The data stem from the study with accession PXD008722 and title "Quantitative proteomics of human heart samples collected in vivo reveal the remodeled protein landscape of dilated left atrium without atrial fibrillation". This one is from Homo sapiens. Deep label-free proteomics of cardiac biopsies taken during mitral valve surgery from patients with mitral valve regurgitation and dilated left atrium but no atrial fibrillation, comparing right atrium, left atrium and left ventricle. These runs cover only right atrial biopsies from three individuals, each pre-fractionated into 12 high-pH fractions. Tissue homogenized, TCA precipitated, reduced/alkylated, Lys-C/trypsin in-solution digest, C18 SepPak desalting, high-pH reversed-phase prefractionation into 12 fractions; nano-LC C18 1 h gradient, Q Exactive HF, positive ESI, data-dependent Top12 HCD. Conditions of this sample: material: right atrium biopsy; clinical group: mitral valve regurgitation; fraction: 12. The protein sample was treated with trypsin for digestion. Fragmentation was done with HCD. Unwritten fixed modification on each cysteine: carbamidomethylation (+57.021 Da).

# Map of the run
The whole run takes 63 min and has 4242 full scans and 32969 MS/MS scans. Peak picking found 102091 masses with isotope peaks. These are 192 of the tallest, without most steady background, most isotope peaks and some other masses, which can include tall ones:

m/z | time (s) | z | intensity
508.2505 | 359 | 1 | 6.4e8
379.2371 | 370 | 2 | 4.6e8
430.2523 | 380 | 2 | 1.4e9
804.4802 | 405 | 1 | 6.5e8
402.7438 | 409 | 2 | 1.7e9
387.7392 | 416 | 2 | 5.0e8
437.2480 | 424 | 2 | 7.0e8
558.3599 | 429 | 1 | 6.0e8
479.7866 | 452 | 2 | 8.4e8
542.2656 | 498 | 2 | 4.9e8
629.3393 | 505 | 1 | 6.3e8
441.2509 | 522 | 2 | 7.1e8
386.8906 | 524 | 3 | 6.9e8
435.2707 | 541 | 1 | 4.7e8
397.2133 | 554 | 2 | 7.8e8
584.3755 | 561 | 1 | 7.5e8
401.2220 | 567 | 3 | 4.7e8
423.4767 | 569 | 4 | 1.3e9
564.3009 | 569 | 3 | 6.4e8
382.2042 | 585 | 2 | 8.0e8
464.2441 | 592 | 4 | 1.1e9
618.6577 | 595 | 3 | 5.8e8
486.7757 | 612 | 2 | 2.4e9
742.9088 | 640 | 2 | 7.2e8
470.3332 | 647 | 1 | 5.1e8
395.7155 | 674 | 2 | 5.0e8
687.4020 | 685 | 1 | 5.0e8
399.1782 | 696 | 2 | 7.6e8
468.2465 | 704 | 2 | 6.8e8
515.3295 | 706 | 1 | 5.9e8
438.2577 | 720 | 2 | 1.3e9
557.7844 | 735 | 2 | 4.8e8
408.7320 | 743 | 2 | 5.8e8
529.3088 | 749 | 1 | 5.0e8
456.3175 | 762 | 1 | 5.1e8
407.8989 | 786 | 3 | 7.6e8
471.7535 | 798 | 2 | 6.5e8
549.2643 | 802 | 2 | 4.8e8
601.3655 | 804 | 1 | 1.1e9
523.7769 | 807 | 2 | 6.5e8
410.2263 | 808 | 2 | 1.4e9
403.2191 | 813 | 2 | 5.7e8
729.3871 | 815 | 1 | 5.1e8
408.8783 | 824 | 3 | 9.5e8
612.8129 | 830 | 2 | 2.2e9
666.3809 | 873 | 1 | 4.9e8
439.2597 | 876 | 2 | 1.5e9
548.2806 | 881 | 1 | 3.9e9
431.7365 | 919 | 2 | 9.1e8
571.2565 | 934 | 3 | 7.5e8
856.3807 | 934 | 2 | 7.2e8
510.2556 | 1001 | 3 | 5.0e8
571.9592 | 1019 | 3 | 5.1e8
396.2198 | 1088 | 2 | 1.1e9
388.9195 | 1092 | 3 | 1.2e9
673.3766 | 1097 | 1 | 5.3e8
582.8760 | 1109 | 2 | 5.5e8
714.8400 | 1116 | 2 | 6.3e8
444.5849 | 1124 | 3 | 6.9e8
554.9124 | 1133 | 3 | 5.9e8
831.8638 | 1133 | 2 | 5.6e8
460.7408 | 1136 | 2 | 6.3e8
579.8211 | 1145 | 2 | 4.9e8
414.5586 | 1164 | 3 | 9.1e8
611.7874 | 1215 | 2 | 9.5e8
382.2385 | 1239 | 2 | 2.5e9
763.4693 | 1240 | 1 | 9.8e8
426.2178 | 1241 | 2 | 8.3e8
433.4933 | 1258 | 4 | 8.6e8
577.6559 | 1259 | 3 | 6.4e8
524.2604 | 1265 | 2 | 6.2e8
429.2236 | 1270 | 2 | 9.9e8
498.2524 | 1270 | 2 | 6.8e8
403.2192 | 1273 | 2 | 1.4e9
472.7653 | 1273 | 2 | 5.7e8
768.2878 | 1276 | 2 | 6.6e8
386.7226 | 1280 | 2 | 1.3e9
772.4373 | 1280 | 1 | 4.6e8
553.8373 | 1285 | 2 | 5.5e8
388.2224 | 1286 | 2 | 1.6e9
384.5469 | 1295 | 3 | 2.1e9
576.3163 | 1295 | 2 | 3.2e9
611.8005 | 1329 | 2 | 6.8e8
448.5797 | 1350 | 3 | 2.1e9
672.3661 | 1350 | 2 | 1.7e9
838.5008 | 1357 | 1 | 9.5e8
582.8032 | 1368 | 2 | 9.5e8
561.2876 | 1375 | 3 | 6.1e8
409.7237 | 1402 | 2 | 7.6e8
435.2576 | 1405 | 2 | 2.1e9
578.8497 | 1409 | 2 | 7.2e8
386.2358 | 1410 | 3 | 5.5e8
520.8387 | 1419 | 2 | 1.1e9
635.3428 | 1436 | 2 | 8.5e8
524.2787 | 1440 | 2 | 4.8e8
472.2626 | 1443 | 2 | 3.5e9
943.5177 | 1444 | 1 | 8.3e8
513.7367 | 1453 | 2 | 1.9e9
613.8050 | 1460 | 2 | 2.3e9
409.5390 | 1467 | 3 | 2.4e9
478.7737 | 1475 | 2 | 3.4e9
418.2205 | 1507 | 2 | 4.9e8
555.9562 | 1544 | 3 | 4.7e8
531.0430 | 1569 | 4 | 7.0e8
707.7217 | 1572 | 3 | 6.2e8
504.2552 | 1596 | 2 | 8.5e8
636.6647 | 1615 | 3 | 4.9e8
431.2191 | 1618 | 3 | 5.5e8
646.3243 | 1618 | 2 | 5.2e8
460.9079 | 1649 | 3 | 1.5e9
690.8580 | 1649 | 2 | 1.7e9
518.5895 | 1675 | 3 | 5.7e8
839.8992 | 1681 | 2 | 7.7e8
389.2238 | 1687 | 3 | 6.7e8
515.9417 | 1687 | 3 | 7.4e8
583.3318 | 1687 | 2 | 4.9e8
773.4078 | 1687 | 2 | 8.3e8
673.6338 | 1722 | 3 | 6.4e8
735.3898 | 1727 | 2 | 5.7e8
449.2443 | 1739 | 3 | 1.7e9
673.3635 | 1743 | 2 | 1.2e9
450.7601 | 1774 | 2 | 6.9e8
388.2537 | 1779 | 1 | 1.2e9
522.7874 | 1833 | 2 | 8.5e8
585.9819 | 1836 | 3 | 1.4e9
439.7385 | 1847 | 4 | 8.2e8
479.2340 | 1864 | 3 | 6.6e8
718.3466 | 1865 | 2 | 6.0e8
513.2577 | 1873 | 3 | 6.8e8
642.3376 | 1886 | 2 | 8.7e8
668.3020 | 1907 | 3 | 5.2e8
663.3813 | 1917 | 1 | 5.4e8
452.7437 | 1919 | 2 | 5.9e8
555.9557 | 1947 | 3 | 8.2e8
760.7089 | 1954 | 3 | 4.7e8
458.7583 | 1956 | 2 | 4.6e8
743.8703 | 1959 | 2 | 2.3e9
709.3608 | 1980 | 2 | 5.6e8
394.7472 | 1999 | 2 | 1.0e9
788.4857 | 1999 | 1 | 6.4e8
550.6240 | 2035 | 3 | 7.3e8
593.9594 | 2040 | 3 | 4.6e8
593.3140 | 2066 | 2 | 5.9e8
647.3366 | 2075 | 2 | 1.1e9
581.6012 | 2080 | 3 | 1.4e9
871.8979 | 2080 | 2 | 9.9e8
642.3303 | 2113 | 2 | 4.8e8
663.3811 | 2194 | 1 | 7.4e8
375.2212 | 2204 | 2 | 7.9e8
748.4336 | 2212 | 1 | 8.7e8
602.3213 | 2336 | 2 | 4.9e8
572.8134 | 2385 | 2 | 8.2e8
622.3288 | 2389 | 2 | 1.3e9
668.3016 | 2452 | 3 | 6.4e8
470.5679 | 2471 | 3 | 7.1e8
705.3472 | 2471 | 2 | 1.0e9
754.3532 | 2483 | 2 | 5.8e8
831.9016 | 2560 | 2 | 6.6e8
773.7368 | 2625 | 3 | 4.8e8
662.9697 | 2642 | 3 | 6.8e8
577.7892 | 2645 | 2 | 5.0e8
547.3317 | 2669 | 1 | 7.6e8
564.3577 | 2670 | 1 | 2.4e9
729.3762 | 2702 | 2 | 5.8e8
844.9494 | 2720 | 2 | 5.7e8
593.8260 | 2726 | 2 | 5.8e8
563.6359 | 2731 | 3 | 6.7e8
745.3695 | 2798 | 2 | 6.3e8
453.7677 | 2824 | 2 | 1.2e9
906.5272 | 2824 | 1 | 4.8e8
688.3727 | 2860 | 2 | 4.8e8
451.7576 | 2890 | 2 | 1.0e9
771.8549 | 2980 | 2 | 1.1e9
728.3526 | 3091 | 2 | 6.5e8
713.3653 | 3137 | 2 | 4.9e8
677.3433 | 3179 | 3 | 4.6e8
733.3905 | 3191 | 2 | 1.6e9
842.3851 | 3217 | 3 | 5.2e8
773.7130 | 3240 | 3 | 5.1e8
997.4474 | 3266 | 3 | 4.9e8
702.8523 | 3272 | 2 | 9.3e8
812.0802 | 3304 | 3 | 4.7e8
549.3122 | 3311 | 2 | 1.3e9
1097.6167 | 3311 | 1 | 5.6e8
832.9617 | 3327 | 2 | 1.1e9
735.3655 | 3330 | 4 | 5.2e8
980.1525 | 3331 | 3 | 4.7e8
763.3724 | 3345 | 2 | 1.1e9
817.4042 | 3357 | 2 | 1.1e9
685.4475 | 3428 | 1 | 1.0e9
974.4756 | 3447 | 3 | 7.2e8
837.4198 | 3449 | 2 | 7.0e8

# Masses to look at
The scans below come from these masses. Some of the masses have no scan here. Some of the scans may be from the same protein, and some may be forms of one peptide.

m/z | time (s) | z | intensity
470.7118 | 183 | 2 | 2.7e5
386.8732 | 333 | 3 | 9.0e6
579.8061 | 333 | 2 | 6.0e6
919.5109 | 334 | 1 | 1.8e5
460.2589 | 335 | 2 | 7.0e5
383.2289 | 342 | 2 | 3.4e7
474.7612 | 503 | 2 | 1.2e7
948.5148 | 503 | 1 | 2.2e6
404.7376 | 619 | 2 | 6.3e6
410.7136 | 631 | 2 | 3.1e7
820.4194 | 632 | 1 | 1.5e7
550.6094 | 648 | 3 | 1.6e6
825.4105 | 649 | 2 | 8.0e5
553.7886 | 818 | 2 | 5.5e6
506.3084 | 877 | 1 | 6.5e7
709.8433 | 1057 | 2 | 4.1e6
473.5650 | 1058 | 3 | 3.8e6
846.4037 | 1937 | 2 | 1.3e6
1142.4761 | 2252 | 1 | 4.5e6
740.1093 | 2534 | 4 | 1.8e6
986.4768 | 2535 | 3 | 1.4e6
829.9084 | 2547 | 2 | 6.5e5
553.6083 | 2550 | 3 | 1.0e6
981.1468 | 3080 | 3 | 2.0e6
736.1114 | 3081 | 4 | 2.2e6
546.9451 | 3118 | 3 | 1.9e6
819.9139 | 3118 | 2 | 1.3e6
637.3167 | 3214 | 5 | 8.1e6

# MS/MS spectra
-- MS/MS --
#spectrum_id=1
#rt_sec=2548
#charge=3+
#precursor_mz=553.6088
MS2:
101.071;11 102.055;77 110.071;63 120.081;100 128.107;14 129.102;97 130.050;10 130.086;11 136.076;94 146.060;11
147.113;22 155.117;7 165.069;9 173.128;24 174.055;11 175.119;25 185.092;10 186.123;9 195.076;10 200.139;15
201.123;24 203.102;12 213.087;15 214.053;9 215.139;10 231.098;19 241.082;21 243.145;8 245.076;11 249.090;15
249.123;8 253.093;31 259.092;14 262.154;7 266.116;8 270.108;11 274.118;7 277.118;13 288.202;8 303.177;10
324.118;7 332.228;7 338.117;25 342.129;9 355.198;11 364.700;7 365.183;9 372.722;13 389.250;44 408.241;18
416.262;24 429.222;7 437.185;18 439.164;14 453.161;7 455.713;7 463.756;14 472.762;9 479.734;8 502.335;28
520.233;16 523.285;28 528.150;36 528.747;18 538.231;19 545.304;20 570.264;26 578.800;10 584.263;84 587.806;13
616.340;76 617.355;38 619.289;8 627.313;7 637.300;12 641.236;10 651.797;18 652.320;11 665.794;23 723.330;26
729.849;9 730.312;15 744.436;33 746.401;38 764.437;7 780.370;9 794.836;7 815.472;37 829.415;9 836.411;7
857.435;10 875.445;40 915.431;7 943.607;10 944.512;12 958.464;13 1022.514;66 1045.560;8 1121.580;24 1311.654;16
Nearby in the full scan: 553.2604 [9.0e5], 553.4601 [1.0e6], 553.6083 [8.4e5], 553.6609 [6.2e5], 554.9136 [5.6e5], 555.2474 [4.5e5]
Ranked matches:
- VTM[Oxidation]W[Trp->Kynurenin]VFEEDIGGKK [90%]
Interpreted peaks: imm(E) at 102.055 | imm(F) at 120.081 | y1-H2O at 129.102 | y1-NH3 at 130.086 | y1 at 147.113 | a2 at 173.128 | b2 at 201.123 | int. GGK at 243.145 | y3 at 332.228 | y7-H2O++ at 364.700 | y4 at 389.250 | y8-H2O++ at 429.222 | int. M[Oxidation]W[Trp->Kynurenin]V at 437.185 | int. TM[Oxidation]W[Trp->Kynurenin] at 439.164 | y5 at 502.335 | b4 at 538.231 | y6 at 617.355 | b5-H2O at 619.289 | b5 at 637.300 | y12++ at 729.849 | y7 at 746.401 | y13++ at 780.370 | y8-H2O at 857.435 | y8 at 875.445 | y9 at 1022.514 | y10 at 1121.580 | y11 at 1311.654

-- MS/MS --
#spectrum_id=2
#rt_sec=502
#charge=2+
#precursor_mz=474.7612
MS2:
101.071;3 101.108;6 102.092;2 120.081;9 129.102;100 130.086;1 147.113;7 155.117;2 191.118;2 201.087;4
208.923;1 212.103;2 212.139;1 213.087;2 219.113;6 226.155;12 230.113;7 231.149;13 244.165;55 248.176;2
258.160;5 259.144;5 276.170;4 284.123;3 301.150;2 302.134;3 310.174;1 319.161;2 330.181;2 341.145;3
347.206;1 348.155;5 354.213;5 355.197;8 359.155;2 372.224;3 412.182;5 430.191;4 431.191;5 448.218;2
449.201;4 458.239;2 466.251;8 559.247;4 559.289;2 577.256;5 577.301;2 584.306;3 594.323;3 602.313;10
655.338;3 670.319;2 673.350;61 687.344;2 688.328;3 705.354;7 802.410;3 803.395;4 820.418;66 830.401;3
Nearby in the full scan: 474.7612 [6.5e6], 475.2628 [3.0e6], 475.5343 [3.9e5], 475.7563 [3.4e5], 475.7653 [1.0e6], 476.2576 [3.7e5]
Ranked matches:
- KFAETQPK [99%]
Interpreted peaks: imm(Q) at 101.071 | a1 at 101.108 | imm(F) at 120.081 | y1-H2O at 129.102 | y1-NH3 at 130.086 | y1 at 147.113 | int. FA-CO at 191.118 | int. AE at 201.087 | int. FA at 219.113 | y2-H2O at 226.155 | b4-NH3++ at 230.113 | y2 at 244.165 | a2 at 248.176 | b2-H2O at 258.160 | b2-NH3 at 259.144 | b2 at 276.170 | int. AET-H2O at 284.123 | int. AET at 302.134 | b3-NH3 at 330.181 | int. ETQ-H2O at 341.145 | b3 at 347.206 | int. FAE at 348.155 | y3-H2O at 354.213 | y3-NH3 at 355.197 | int. ETQ at 359.155 | y3 at 372.224 | int. AETQ at 430.191 | int. FAET at 449.201 | b4-H2O at 458.239 | prec-NH3++ at 466.251 | b5-H2O at 559.289 | b5 at 577.301 | y5-H2O at 584.306 | y5 at 602.313 | y6-H2O at 655.338 | y6 at 673.350 | b6-H2O at 687.344 | b6-NH3 at 688.328 | b6 at 705.354 | b7 at 802.410 | y7-NH3 at 803.395 | y7 at 820.418

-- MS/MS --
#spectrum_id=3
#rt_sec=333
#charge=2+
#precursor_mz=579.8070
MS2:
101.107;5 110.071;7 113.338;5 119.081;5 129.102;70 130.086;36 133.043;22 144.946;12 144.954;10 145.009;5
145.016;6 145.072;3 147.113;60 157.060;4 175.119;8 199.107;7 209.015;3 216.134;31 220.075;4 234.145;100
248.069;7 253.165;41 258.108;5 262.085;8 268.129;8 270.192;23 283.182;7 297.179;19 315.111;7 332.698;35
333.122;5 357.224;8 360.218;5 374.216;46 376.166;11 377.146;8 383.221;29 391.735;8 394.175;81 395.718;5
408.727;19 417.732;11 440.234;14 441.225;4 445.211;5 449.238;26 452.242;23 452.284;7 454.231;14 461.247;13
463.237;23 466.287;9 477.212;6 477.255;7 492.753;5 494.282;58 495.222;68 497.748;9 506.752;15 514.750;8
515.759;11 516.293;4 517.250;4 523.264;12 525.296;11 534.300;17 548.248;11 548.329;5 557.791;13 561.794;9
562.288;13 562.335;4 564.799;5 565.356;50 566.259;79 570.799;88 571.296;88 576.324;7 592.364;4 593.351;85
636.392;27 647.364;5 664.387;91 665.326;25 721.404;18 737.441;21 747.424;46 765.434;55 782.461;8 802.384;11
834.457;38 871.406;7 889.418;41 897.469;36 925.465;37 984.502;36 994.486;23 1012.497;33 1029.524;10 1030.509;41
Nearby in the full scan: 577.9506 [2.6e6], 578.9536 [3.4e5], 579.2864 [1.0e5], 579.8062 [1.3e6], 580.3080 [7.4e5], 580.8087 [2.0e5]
Ranked matches:
- IRSHVATCSK [99%]
Interpreted peaks: imm(K) at 101.107 | imm(H) at 110.071 | y1-H2O at 129.102 | y1-NH3 at 130.086 | imm(C(cam)) at 133.043 | y1 at 147.113 | y2-H2O at 216.134 | int. CS-CO at 220.075 | y2 at 234.145 | int. CS at 248.069 | b2-NH3 at 253.165 | int. TC at 262.085 | b2 at 270.192 | b5++ at 297.179 | int. ATC-H2O at 315.111 | b6++ at 332.698 | int. ATC at 333.122 | b3 at 357.224 | b7-H2O++ at 374.216 | y3-H2O at 376.166 | y3-NH3 at 377.146 | b7++ at 383.221 | y3 at 394.175 | y8++ at 445.211 | b8-H2O++ at 454.231 | b8++ at 463.237 | a4 at 466.287 | y4-H2O at 477.212 | b4-NH3 at 477.255 | b4 at 494.282 | y4 at 495.222 | b9-H2O++ at 497.748 | b9++ at 506.752 | y9-NH3++ at 514.750 | y9++ at 523.264 | y5-H2O at 548.248 | a5 at 565.356 | y5 at 566.259 | prec-H2O++ at 570.799 | prec-NH3++ at 571.296 | b5-NH3 at 576.324 | b5 at 593.351 | a6 at 636.392 | b6-NH3 at 647.364 | b6 at 664.387 | y6 at 665.326 | a7 at 737.441 | b7-H2O at 747.424 | b7 at 765.434 | y7 at 802.384 | y8-H2O at 871.406 | y8 at 889.418 | a8 at 897.469 | b8 at 925.465 | a9 at 984.502 | b9-H2O at 994.486 | b9 at 1012.497

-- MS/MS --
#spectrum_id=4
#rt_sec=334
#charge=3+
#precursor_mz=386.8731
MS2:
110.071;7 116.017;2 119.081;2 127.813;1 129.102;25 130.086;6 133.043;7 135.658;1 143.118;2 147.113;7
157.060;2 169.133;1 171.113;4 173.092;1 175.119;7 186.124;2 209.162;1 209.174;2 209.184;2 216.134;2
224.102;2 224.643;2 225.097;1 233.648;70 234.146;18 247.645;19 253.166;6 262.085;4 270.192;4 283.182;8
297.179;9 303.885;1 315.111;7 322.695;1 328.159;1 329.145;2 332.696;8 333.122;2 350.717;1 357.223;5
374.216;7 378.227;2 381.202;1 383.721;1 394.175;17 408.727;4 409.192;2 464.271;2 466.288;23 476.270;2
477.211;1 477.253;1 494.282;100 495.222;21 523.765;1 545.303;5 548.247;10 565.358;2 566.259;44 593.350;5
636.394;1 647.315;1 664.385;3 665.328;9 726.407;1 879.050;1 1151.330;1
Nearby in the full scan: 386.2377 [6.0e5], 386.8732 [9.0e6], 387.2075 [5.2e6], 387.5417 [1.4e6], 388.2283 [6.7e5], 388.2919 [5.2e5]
Same neutral mass as scan 3, at another charge and at about the same time. The peaks in common include scan 3's b6, b6++, y1, y2, y3, y4, y5 and y6.
Ranked matches:
- IRSHVATCSK [99%]
Interpreted peaks: imm(H) at 110.071 | y1-H2O at 129.102 | y1-NH3 at 130.086 | imm(C(cam)) at 133.043 | int. VA-CO at 143.118 | y1 at 147.113 | int. VA at 171.113 | int. AT at 173.092 | y2-H2O at 216.134 | int. SH at 225.097 | y2 at 234.146 | b4++ at 247.645 | b2-NH3 at 253.166 | int. TC at 262.085 | b2 at 270.192 | b5++ at 297.179 | int. ATC-H2O at 315.111 | b6++ at 332.696 | int. ATC at 333.122 | b3 at 357.223 | b7-H2O++ at 374.216 | y3 at 394.175 | a4 at 466.288 | b4-H2O at 476.270 | y4-H2O at 477.211 | b4-NH3 at 477.253 | b4 at 494.282 | y4 at 495.222 | y5-H2O at 548.247 | a5 at 565.358 | y5 at 566.259 | b5 at 593.350 | a6 at 636.394 | y6-H2O at 647.315 | b6 at 664.385 | y6 at 665.328

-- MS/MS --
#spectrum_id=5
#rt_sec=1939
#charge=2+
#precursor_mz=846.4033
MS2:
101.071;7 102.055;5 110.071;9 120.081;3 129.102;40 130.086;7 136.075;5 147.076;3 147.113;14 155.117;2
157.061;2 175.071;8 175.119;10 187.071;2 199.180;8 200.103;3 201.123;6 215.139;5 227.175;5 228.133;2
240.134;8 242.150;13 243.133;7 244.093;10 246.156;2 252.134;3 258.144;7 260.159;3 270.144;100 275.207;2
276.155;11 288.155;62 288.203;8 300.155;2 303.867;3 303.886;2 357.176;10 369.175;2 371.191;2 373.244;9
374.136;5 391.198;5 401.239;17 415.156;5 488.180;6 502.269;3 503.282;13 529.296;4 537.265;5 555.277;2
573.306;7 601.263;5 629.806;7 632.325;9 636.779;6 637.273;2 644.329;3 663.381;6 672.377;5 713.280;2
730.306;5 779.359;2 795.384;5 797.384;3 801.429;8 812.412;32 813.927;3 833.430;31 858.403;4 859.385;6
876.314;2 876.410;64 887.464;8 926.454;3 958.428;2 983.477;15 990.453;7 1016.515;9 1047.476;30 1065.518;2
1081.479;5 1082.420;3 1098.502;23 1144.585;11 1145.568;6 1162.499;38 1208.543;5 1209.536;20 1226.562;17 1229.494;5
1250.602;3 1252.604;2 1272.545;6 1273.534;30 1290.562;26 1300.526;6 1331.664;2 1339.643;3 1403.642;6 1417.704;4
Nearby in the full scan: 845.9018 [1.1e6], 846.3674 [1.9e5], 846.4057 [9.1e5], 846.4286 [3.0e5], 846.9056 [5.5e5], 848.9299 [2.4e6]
Ranked matches:
- SSLIQDGNPM[Oxidation]ENLEK isolated at M+1 [98%]
Interpreted peaks: imm(Q) at 101.071 | imm(E) at 102.055 | y1-H2O at 129.102 | y1-NH3 at 130.086 | a2 at 147.076 | y1 at 147.113 | b2-H2O at 157.061 | b2 at 175.071 | int. LI-CO at 199.180 | int. SL at 201.123 | int. LE-CO at 215.139 | int. LI at 227.175 | int. NL at 228.133 | int. IQ at 242.150 | int. LE at 243.133 | int. QD at 244.093 | y2-H2O at 258.144 | a3 at 260.159 | b3-H2O at 270.144 | y2 at 276.155 | b3 at 288.155 | int. IQD at 357.176 | a4 at 373.244 | int. PM[Oxidation]E at 374.136 | b4 at 401.239 | int. QDGN at 415.156 | int. NPM[Oxidation]E at 488.180 | y4 at 503.282 | b5 at 529.296 | int. PM[Oxidation]ENL at 601.263 | y5 at 632.325 | y11-H2O++ at 636.779 | y11-NH3++ at 637.273 | b6 at 644.329 | int. PM[Oxidation]ENLE at 730.306 | y6 at 779.359 | b8-H2O at 797.384 | y7-CH4SO at 812.412 | y7-H2O at 858.403 | y7-NH3 at 859.385 | y7 at 876.410 | y8-CH4SO at 926.454 | y9-CH4SO at 983.477 | y8 at 990.453 | y9 at 1047.476 | y10-CH4SO at 1098.502 | y10 at 1162.499 | y11-CH4SO at 1226.562 | y11-H2O at 1272.545 | y11-NH3 at 1273.534 | y11 at 1290.562 | y12-CH4SO at 1339.643 | y12 at 1403.642

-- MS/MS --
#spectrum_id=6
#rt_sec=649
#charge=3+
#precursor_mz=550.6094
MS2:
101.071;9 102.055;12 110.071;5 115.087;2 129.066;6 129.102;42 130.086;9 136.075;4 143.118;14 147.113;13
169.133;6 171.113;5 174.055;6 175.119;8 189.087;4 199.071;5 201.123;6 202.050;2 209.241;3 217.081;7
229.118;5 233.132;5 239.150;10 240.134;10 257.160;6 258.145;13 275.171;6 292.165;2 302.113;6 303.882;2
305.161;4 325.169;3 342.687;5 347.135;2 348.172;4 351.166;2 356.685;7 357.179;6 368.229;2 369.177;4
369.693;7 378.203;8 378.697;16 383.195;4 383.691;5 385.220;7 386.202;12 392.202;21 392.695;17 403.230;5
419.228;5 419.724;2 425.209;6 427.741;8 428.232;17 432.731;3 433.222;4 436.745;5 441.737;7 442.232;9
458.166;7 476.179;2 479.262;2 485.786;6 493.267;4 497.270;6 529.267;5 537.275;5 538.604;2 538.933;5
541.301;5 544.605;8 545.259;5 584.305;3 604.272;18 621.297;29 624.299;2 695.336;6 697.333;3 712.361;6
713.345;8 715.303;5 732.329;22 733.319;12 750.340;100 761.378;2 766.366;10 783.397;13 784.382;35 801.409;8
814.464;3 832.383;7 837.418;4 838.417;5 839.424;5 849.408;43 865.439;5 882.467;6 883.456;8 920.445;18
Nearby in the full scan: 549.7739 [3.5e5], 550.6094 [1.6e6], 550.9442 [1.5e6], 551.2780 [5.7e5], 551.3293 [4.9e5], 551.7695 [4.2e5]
Ranked matches:
- QKKESEAVEW[Dioxidation]QQK [90%]
Interpreted peaks: a1 at 101.071 | imm(E) at 102.055 | y1-H2O at 129.102 | y1-NH3 at 130.086 | int. AV-CO at 143.118 | y1 at 147.113 | int. AV at 171.113 | int. ES-CO at 189.087 | int. ES-H2O at 199.071 | int. VE-CO at 201.123 | int. ES at 217.081 | int. VE at 229.118 | b2-H2O at 239.150 | b2-NH3 at 240.134 | b2 at 257.160 | y2-NH3 at 258.145 | y2 at 275.171 | b5-H2O++ at 292.165 | int. W[Dioxidation]Q at 347.135 | b6-H2O++ at 356.685 | b6-NH3++ at 357.179 | b3-NH3 at 368.229 | y3-H2O at 385.220 | y3-NH3 at 386.202 | b7-H2O++ at 392.202 | b7-NH3++ at 392.695 | y3 at 403.230 | y6++ at 425.209 | b8-H2O++ at 441.737 | b8-NH3++ at 442.232 | int. EW[Dioxidation]Q-H2O at 458.166 | int. EW[Dioxidation]Q at 476.179 | b4-NH3 at 497.270 | prec-H2O+++ at 544.605 | b5-NH3 at 584.305 | y4-NH3 at 604.272 | y4 at 621.297 | b10++ at 624.299 | y11++ at 697.333 | b6-H2O at 712.361 | b6-NH3 at 713.345 | y5-H2O at 732.329 | y5-NH3 at 733.319 | y5 at 750.340 | y12++ at 761.378 | b7-H2O at 783.397 | b7-NH3 at 784.382 | b7 at 801.409 | y6-NH3 at 832.383 | y6 at 849.408 | b8-H2O at 882.467 | b8-NH3 at 883.456 | y7 at 920.445

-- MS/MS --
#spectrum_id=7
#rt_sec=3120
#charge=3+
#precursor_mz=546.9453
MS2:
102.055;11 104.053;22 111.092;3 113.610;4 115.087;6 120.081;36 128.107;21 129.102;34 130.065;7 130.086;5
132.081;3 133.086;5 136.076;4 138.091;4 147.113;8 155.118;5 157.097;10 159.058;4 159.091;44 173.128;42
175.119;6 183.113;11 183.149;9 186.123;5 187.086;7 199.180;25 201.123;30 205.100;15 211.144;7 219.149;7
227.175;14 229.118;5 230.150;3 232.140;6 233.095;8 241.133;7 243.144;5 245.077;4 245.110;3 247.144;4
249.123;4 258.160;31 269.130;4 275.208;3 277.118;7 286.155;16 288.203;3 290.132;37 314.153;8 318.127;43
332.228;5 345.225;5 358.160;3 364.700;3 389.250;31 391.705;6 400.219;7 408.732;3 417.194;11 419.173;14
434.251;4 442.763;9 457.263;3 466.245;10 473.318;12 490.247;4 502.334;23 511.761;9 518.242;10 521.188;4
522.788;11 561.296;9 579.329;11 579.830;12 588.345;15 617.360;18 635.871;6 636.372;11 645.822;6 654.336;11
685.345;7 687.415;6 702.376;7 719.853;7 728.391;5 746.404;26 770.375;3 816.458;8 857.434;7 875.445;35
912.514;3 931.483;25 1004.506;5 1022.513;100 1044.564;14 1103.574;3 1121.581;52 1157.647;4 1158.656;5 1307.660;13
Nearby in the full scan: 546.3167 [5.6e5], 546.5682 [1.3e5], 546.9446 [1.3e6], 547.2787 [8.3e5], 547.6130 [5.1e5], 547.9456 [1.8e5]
Against scan 1, this peptide measures about 19.99 Da lighter. Recurring here: scan 1's y3, y4, y5, y6, y7, y8, y9 and y10. Shifted by that mass, divided by the ion's charge: scan 1's b4 to 518.242, y12++ to 719.853, y13++ to 770.375.
Ranked matches:
- VTMWVFEEDIGGKK [99%]
Interpreted peaks: imm(E) at 102.055 | imm(M) at 104.053 | imm(F) at 120.081 | y1-H2O at 129.102 | y1-NH3 at 130.086 | y1 at 147.113 | imm(W) at 159.091 | a2 at 173.128 | b2-H2O at 183.113 | int. GK at 186.123 | b2 at 201.123 | int. TM-CO at 205.100 | int. VF-CO at 219.149 | int. DI at 229.118 | int. TM at 233.095 | int. GGK at 243.144 | int. ED at 245.077 | int. VF at 247.144 | int. FE-CO at 249.123 | int. WV-CO at 258.160 | y2 at 275.208 | int. FE at 277.118 | int. WV at 286.155 | int. MW-CO at 290.132 | b3-H2O at 314.153 | int. MW at 318.127 | y3 at 332.228 | int. EDI at 358.160 | y7-H2O++ at 364.700 | y4 at 389.250 | int. MWV at 417.194 | int. TMW at 419.173 | a4 at 490.247 | y5 at 502.334 | y9++ at 511.761 | b4 at 518.242 | int. FEED at 521.188 | y10++ at 561.296 | y6 at 617.360 | y11-NH3++ at 645.822 | y11++ at 654.336 | y12++ at 719.853 | y7-H2O at 728.391 | y7 at 746.404 | y13++ at 770.375 | y8-H2O at 857.434 | y8 at 875.445 | y9-H2O at 1004.506 | y9 at 1022.513 | y10-H2O at 1103.574 | y10 at 1121.581 | y11 at 1307.660

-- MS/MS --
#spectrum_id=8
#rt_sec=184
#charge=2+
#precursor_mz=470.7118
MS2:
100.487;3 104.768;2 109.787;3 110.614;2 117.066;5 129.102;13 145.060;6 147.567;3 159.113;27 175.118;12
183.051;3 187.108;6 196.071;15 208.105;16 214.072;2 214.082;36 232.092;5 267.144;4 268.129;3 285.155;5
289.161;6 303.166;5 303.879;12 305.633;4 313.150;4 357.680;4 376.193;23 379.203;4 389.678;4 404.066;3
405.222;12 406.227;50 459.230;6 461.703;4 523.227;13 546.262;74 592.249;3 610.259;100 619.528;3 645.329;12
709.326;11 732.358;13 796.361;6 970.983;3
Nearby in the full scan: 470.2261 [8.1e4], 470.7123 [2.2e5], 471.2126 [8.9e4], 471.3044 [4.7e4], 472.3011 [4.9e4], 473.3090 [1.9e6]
Ranked matches:
- GSSVSM[Oxidation]SGGR [99%]
Interpreted peaks: a2 at 117.066 | b2 at 145.060 | int. SV-CO at 159.113 | y1 at 175.118 | int. SV at 187.108 | b3-H2O at 214.082 | b3 at 232.092 | y3 at 289.161 | y6++ at 305.633 | b4-H2O at 313.150 | y4 at 376.193 | y8-H2O++ at 389.678 | y5-CH4SO at 459.230 | prec-H2O++ at 461.703 | y5 at 523.227 | y6-CH4SO at 546.262 | y6-H2O at 592.249 | y6 at 610.259 | y7-CH4SO at 645.329 | y7 at 709.326 | y8-CH4SO at 732.358 | y8 at 796.361

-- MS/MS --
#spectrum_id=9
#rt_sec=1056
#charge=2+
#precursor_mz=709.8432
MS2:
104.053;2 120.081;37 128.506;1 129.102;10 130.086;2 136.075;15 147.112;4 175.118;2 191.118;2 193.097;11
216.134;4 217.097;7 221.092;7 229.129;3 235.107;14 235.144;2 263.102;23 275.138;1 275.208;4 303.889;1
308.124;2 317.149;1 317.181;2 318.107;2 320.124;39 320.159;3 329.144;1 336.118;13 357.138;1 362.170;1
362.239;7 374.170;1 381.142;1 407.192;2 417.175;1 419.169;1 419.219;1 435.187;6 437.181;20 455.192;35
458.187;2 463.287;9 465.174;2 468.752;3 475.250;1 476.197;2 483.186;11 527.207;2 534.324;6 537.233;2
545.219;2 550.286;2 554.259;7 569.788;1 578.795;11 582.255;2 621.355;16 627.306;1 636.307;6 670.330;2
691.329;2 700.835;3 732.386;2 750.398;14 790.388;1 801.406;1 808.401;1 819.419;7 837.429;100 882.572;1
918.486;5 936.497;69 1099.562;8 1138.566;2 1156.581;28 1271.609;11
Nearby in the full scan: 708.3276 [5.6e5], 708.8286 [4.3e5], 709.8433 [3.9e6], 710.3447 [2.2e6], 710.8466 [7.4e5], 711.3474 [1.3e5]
Ranked matches:
- FDGYVSESATSKK [99%]
Interpreted peaks: imm(F) at 120.081 | y1-H2O at 129.102 | y1-NH3 at 130.086 | imm(Y) at 136.075 | y1 at 147.112 | int. GY-CO at 193.097 | int. SK at 216.134 | int. GY at 221.092 | a2 at 235.107 | b2 at 263.102 | y2 at 275.208 | int. TSK at 317.181 | b3 at 320.124 | int. GYV at 320.159 | int. DGY at 336.118 | y3 at 362.239 | int. GYVS at 407.192 | y8++ at 419.219 | int. DGYV at 435.187 | a4 at 455.192 | y4 at 463.287 | b4-H2O at 465.174 | y9++ at 468.752 | b4 at 483.186 | y5 at 534.324 | y10++ at 550.286 | a5 at 554.259 | y11-H2O++ at 569.788 | y11++ at 578.795 | b5 at 582.255 | y6 at 621.355 | y12-H2O++ at 627.306 | y12++ at 636.307 | prec-H2O++ at 700.835 | y7-H2O at 732.386 | y7 at 750.398 | y8-H2O at 819.419 | y8 at 837.429 | y9-H2O at 918.486 | y9 at 936.497 | y10 at 1099.562 | y11-H2O at 1138.566 | y11 at 1156.581 | y12 at 1271.609

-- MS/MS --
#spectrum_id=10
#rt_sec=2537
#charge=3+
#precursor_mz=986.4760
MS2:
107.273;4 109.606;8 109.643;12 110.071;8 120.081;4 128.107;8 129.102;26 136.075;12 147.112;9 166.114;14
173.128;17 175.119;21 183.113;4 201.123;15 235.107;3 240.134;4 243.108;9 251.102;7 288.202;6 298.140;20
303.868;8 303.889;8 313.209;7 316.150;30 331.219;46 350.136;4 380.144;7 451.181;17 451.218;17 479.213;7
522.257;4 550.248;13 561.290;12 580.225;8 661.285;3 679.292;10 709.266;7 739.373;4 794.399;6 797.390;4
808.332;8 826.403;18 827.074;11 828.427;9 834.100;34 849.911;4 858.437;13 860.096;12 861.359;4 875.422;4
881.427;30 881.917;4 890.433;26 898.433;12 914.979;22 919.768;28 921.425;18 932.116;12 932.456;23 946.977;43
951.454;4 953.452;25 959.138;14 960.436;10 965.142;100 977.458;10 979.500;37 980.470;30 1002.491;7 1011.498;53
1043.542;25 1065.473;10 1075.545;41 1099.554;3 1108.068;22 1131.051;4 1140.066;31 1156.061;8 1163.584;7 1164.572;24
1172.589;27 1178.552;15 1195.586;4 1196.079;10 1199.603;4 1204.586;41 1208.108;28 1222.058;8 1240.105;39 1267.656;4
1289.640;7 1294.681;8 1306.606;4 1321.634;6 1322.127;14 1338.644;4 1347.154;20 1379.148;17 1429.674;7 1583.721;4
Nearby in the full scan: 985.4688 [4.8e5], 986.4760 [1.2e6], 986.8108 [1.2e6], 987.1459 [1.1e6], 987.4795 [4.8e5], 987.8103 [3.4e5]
Ranked matches:
- VTDYAEEKEIQSSNLETAM[Oxidation]SVIGDRR [99%]
Interpreted peaks: imm(Y) at 136.075 | y2++ at 166.114 | a2 at 173.128 | y1 at 175.119 | b2-H2O at 183.113 | b2 at 201.123 | int. YA at 235.107 | b3-H2O at 298.140 | y2-H2O at 313.209 | b3 at 316.150 | y2 at 331.219 | int. DYA at 350.136 | int. TDY at 380.144 | int. TDYA at 451.181 | a4 at 451.218 | b4 at 479.213 | a5 at 522.257 | b5 at 550.248 | y10++ at 561.290 | b6-H2O at 661.285 | b6 at 679.292 | y13++ at 739.373 | b7 at 808.332 | y15++ at 826.403 | y16-CH4SO++ at 858.437 | y16-H2O++ at 881.427 | y16-NH3++ at 881.917 | y16++ at 890.433 | y17-CH4SO++ at 914.979 | y24+++ at 919.768 | y8-NH3 at 932.456 | y17++ at 946.977 | y25+++ at 953.452 | b17-H2O++ at 960.436 | prec-CH4SO+++ at 965.142 | y18-CH4SO++ at 979.500 | prec-H2O+++ at 980.470 | y18-H2O++ at 1002.491 | y18++ at 1011.498 | y19-CH4SO++ at 1043.542 | b9 at 1065.473 | y19++ at 1075.545 | y20-CH4SO++ at 1108.068 | y20-H2O++ at 1131.051 | y20++ at 1140.066 | y21-CH4SO++ at 1172.589 | b10 at 1178.552 | y21-H2O++ at 1195.586 | y21-NH3++ at 1196.079 | y21++ at 1204.586 | y22-CH4SO++ at 1208.108 | y22++ at 1240.105 | y23-CH4SO++ at 1289.640 | b11 at 1306.606 | y23++ at 1321.634 | y23++ M+1 at 1322.127 | y24-CH4SO++ at 1347.154 | y24++ at 1379.148 | y25++ at 1429.674

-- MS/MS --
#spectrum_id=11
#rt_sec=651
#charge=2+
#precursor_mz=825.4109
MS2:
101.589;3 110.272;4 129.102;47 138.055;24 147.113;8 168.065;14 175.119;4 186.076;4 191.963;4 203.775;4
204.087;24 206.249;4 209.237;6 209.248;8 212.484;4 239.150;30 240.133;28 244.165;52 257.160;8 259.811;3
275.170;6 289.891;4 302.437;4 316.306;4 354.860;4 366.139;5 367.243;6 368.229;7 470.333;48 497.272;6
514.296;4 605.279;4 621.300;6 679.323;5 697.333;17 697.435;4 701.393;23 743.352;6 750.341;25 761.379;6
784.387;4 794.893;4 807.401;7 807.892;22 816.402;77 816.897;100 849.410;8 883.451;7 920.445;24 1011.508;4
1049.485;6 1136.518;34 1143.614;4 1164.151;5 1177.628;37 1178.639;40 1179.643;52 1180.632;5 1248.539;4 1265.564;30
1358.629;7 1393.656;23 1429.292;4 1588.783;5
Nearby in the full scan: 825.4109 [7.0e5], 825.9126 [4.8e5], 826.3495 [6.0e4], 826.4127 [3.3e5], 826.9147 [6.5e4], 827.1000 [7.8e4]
The same neutral mass as scan 6, in a different charge state and at about the same time. Recurring here: that scan's y1, y2, y4, y5, y6, y7, y11++ and y12++.
Ranked matches:
- QKKESEAVEW[Dioxidation]QQK [90%]
Interpreted peaks: y1-H2O at 129.102 | y1 at 147.113 | b2-H2O at 239.150 | b2-NH3 at 240.133 | b2 at 257.160 | y2 at 275.170 | b3-H2O at 367.243 | b3-NH3 at 368.229 | b4-NH3 at 497.272 | b4 at 514.296 | y4 at 621.300 | b11-H2O++ at 679.323 | y11++ at 697.333 | b12-H2O++ at 743.352 | y5 at 750.341 | y12++ at 761.379 | b7-NH3 at 784.387 | prec-H2O++ at 816.402 | prec-NH3++ at 816.897 | y6 at 849.410 | b8-NH3 at 883.451 | y7 at 920.445 | b9-H2O at 1011.508 | y8 at 1049.485 | y9 at 1136.518 | y10-NH3 at 1248.539 | y10 at 1265.564 | b11-NH3 at 1358.629 | y11 at 1393.656

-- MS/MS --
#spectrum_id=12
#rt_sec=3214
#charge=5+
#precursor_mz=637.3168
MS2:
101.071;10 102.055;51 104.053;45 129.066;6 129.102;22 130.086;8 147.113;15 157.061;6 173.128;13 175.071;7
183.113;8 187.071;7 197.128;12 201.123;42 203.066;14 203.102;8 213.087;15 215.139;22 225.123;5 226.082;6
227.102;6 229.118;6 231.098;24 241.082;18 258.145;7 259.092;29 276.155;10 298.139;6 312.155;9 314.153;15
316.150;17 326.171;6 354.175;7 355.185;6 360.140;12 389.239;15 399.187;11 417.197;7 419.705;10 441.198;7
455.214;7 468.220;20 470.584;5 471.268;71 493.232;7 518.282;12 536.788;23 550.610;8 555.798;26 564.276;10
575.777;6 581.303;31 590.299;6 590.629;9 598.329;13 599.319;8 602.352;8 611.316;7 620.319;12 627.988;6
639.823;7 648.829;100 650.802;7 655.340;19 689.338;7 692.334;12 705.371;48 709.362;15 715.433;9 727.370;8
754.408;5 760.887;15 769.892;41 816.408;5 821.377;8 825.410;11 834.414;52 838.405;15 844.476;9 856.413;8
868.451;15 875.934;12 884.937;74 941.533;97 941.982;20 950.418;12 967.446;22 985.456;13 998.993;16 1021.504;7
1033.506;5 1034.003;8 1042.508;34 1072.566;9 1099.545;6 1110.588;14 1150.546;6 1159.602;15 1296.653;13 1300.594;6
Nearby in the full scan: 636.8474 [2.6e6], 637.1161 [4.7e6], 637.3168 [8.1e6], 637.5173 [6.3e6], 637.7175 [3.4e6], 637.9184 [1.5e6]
Ranked matches: no confident match

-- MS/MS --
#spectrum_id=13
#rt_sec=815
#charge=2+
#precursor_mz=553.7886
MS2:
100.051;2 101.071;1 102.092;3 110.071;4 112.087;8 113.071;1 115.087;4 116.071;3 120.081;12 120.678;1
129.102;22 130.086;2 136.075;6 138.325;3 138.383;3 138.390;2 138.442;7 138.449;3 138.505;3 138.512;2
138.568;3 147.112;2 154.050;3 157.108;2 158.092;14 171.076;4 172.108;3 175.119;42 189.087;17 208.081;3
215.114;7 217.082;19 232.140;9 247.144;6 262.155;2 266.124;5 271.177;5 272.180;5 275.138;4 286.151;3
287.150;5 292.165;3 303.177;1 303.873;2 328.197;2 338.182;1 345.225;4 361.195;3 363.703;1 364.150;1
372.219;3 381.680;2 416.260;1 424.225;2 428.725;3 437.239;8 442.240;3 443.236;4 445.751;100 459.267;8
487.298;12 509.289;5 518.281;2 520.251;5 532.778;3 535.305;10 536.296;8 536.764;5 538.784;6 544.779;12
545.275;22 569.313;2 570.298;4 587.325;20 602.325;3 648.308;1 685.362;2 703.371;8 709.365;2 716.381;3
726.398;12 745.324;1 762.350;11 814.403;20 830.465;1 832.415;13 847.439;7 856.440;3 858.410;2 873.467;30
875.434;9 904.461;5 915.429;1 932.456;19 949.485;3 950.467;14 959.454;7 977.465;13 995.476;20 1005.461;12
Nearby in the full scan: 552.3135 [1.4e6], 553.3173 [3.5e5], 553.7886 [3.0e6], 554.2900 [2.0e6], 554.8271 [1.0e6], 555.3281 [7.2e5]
Ranked matches:
- SEFRQNLGR [99%]
Interpreted peaks: imm(Q) at 101.071 | imm(R-NH3) at 112.087 | imm(F) at 120.081 | y1-H2O at 157.108 | y1-NH3 at 158.092 | y1 at 175.119 | a2 at 189.087 | y2-NH3 at 215.114 | b2 at 217.082 | y2 at 232.140 | y3-NH3 at 328.197 | y3 at 345.225 | y6-NH3++ at 363.703 | b3 at 364.150 | y6++ at 372.219 | b6++ at 381.680 | y7-NH3++ at 437.239 | y4-NH3 at 442.240 | y7++ at 445.751 | y4 at 459.267 | b4 at 520.251 | prec-H2O++ at 544.779 | prec-NH3++ at 545.275 | y5-NH3 at 570.298 | y5 at 587.325 | b5 at 648.308 | y6-NH3 at 726.398 | b6-NH3 at 745.324 | b6 at 762.350 | a7 at 847.439 | b7-NH3 at 858.410 | y7-NH3 at 873.467 | b7 at 875.434 | a8 at 904.461 | b8-NH3 at 915.429 | b8 at 932.456

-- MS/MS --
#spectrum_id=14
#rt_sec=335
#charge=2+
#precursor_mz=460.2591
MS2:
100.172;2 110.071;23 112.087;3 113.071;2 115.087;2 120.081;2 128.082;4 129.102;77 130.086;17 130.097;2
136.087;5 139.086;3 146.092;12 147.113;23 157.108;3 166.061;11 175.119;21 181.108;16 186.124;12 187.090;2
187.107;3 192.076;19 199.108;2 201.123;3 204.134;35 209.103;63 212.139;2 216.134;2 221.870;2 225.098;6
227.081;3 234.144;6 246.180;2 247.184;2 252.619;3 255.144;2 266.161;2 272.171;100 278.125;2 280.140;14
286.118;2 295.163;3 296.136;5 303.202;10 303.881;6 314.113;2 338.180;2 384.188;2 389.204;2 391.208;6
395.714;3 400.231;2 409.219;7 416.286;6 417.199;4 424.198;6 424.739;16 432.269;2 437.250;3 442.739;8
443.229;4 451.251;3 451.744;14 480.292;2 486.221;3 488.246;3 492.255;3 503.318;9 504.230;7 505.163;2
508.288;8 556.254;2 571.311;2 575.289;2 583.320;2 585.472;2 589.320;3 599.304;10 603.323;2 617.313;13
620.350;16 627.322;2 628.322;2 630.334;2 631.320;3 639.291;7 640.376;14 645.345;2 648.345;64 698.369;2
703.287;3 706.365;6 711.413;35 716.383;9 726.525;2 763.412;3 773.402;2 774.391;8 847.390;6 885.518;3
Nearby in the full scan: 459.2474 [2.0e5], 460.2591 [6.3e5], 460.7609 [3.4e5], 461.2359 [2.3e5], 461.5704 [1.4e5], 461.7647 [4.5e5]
Ranked matches:
- AHAHSLVGK [99%]
Interpreted peaks: imm(H) at 110.071 | y1-H2O at 129.102 | y1-NH3 at 130.086 | y1 at 147.113 | a2 at 181.108 | y2-H2O at 186.124 | y2-NH3 at 187.107 | y2 at 204.134 | b2 at 209.103 | b5++ at 252.619 | int. AHS-H2O at 278.125 | b3 at 280.140 | int. AHS at 296.136 | y3 at 303.202 | int. HSL at 338.180 | a4 at 389.204 | int. AHSL at 409.219 | y4 at 416.286 | b4 at 417.199 | y8++ at 424.739 | int. HSLV at 437.250 | prec-H2O++ at 451.251 | prec-NH3++ at 451.744 | b5-H2O at 486.221 | y5 at 503.318 | b5 at 504.230 | a6 at 589.320 | b6-H2O at 599.304 | b6 at 617.313 | y6 at 640.376 | b7-H2O at 698.369 | y7 at 711.413 | b7 at 716.383 | b8 at 773.402

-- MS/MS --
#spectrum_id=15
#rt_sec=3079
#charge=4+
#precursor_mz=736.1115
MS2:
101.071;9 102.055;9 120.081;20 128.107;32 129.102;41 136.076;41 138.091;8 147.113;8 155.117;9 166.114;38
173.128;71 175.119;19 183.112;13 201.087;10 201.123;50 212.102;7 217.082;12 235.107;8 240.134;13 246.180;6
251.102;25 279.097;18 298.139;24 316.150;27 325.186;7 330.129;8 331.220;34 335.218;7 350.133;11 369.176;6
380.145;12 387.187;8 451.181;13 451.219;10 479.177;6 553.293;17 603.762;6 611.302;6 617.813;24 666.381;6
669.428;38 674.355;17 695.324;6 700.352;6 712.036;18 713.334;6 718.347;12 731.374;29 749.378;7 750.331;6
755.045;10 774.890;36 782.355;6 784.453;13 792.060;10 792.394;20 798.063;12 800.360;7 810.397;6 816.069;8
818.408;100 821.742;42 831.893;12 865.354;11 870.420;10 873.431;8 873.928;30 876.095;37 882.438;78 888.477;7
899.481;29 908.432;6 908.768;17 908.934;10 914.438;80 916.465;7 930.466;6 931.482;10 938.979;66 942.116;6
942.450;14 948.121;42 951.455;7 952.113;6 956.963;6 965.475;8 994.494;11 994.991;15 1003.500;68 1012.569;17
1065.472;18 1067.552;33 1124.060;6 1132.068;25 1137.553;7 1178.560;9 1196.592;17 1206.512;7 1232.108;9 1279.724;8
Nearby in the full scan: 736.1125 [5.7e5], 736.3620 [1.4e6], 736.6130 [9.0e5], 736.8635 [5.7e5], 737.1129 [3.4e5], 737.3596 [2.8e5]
Against scan 10, the neutral mass is about 15.99 Da lighter. The peaks in common include scan 10's b2, b3, b9, b10, y1, y2 and y2++. Shifted by that mass, divided by the ion's charge: scan 10's y10++ to 553.293, y13++ to 731.374, y15++ to 818.408, y16++ to 882.438, y17++ to 938.979.
Ranked matches:
- VTDYAEEKEIQSSNLETAMSVIGDRR [99%]
Interpreted peaks: imm(Q) at 101.071 | imm(E) at 102.055 | imm(Y) at 136.076 | y2++ at 166.114 | a2 at 173.128 | y1 at 175.119 | b2-H2O at 183.112 | int. AE at 201.087 | b2 at 201.123 | int. TD at 217.082 | int. YA at 235.107 | int. DY-CO at 251.102 | int. DY at 279.097 | b3-H2O at 298.139 | b3 at 316.150 | int. AEE at 330.129 | y2 at 331.220 | int. DYA at 350.133 | int. EEK-H2O at 369.176 | int. TDY at 380.145 | int. EEK at 387.187 | int. TDYA at 451.181 | int. DYAE at 479.177 | y10++ at 553.293 | y11++ at 617.813 | y12++ at 674.355 | y19+++ at 712.036 | y13++ at 731.374 | y20+++ at 755.045 | y14++ at 774.890 | y21+++ at 798.063 | y15++ at 818.408 | y22+++ at 821.742 | y16-H2O++ at 873.431 | y16-NH3++ at 873.928 | y23+++ at 876.095 | y16++ at 882.438 | y24+++ at 914.438 | y8-NH3 at 916.465 | y17-NH3++ at 930.466 | y17++ at 938.979 | y25+++ at 948.121 | y18-H2O++ at 994.494 | y18-NH3++ at 994.991 | y18++ at 1003.500 | b9 at 1065.472 | y19++ at 1067.552 | y20++ at 1132.068 | b10 at 1178.560 | y21++ at 1196.592 | y22++ at 1232.108

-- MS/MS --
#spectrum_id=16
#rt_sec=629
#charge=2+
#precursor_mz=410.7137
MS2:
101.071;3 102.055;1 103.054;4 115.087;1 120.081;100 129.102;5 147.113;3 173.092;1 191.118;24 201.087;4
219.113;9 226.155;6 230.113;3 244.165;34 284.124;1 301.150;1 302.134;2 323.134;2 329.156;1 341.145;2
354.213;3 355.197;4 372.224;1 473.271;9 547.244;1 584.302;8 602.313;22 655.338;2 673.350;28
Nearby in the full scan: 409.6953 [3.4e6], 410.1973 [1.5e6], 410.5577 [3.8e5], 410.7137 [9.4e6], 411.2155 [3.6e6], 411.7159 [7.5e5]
Compared with scan 2, the neutral mass is about 128.09 Da lighter. Recurring here: scan 2's y1, y2, y3, y5 and y6. Shifted by that mass: that scan's b3 to 219.113 (b2 here).
Ranked matches:
- FAETQPK [99%]
Interpreted peaks: imm(Q) at 101.071 | imm(E) at 102.055 | imm(F) at 120.081 | y1-H2O at 129.102 | y1 at 147.113 | int. AE-CO at 173.092 | a2 at 191.118 | int. AE at 201.087 | b2 at 219.113 | y2-H2O at 226.155 | int. TQ at 230.113 | y2 at 244.165 | int. AET-H2O at 284.124 | int. AET at 302.134 | y3-H2O at 354.213 | y3-NH3 at 355.197 | y3 at 372.224 | y4 at 473.271 | y5-H2O at 584.302 | y5 at 602.313 | y6-H2O at 655.338 | y6 at 673.350

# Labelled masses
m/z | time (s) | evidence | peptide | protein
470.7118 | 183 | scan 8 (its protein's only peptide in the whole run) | GSSVSM[Oxidation]SGGR | TRIM63 (rests on one peptide)
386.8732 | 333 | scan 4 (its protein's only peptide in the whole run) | IRSHVATCSK | RNF114 (rests on one peptide)
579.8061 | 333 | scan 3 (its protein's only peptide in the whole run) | IRSHVATCSK | RNF114 (rests on one peptide)
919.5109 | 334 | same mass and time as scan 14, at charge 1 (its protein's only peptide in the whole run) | AHAHSLVGK | NFKB2 (rests on one peptide)
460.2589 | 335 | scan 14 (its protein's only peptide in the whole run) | AHAHSLVGK | NFKB2 (rests on one peptide)
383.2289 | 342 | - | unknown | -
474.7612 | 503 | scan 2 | KFAETQPK | EEF1G
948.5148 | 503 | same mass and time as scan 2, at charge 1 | KFAETQPK | EEF1G
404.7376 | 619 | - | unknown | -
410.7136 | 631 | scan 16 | FAETQPK | EEF1G
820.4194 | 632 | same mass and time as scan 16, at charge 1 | FAETQPK | EEF1G
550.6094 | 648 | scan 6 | QKKESEAVEW[Dioxidation]QQK | MSN
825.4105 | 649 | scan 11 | QKKESEAVEW[Dioxidation]QQK | MSN
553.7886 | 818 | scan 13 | SEFRQNLGR | AP2A1 (or a close relative)
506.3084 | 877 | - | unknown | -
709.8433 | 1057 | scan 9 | FDGYVSESATSKK | SLC27A1
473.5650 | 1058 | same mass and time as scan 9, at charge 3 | FDGYVSESATSKK | SLC27A1
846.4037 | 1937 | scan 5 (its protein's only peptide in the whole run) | SSLIQDGNPM[Oxidation]ENLEK isolated at M+1 | TRIM63 (rests on one peptide)
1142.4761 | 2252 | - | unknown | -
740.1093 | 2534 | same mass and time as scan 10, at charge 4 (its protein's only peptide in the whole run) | VTDYAEEKEIQSSNLETAM[Oxidation]SVIGDRR | HYPK (rests on one peptide)
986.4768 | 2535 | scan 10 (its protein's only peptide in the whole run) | VTDYAEEKEIQSSNLETAM[Oxidation]SVIGDRR | HYPK (rests on one peptide)
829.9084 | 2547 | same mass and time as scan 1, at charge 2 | VTM[Oxidation]W[Trp->Kynurenin]VFEEDIGGKK | GPD1
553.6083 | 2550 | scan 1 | VTM[Oxidation]W[Trp->Kynurenin]VFEEDIGGKK | GPD1
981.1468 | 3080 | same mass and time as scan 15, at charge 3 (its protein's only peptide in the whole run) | VTDYAEEKEIQSSNLETAMSVIGDRR | HYPK (rests on one peptide)
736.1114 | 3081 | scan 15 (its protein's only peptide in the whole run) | VTDYAEEKEIQSSNLETAMSVIGDRR | HYPK (rests on one peptide)
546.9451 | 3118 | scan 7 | VTMWVFEEDIGGKK | GPD1
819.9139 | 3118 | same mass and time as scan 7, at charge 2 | VTMWVFEEDIGGKK | GPD1
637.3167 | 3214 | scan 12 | unknown | -

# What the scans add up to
- Scans 2 and 16: 2 peptides of Elongation factor 1-gamma (EEF1G, P26641). These scans cover residues 220-227 of its 437 residues.
- Scans 5 and 8: 2 peptides of E3 ubiquitin-protein ligase TRIM63 (TRIM63, Q969Q1). These scans cover residues 5-19 and 63-72 of its 353 residues.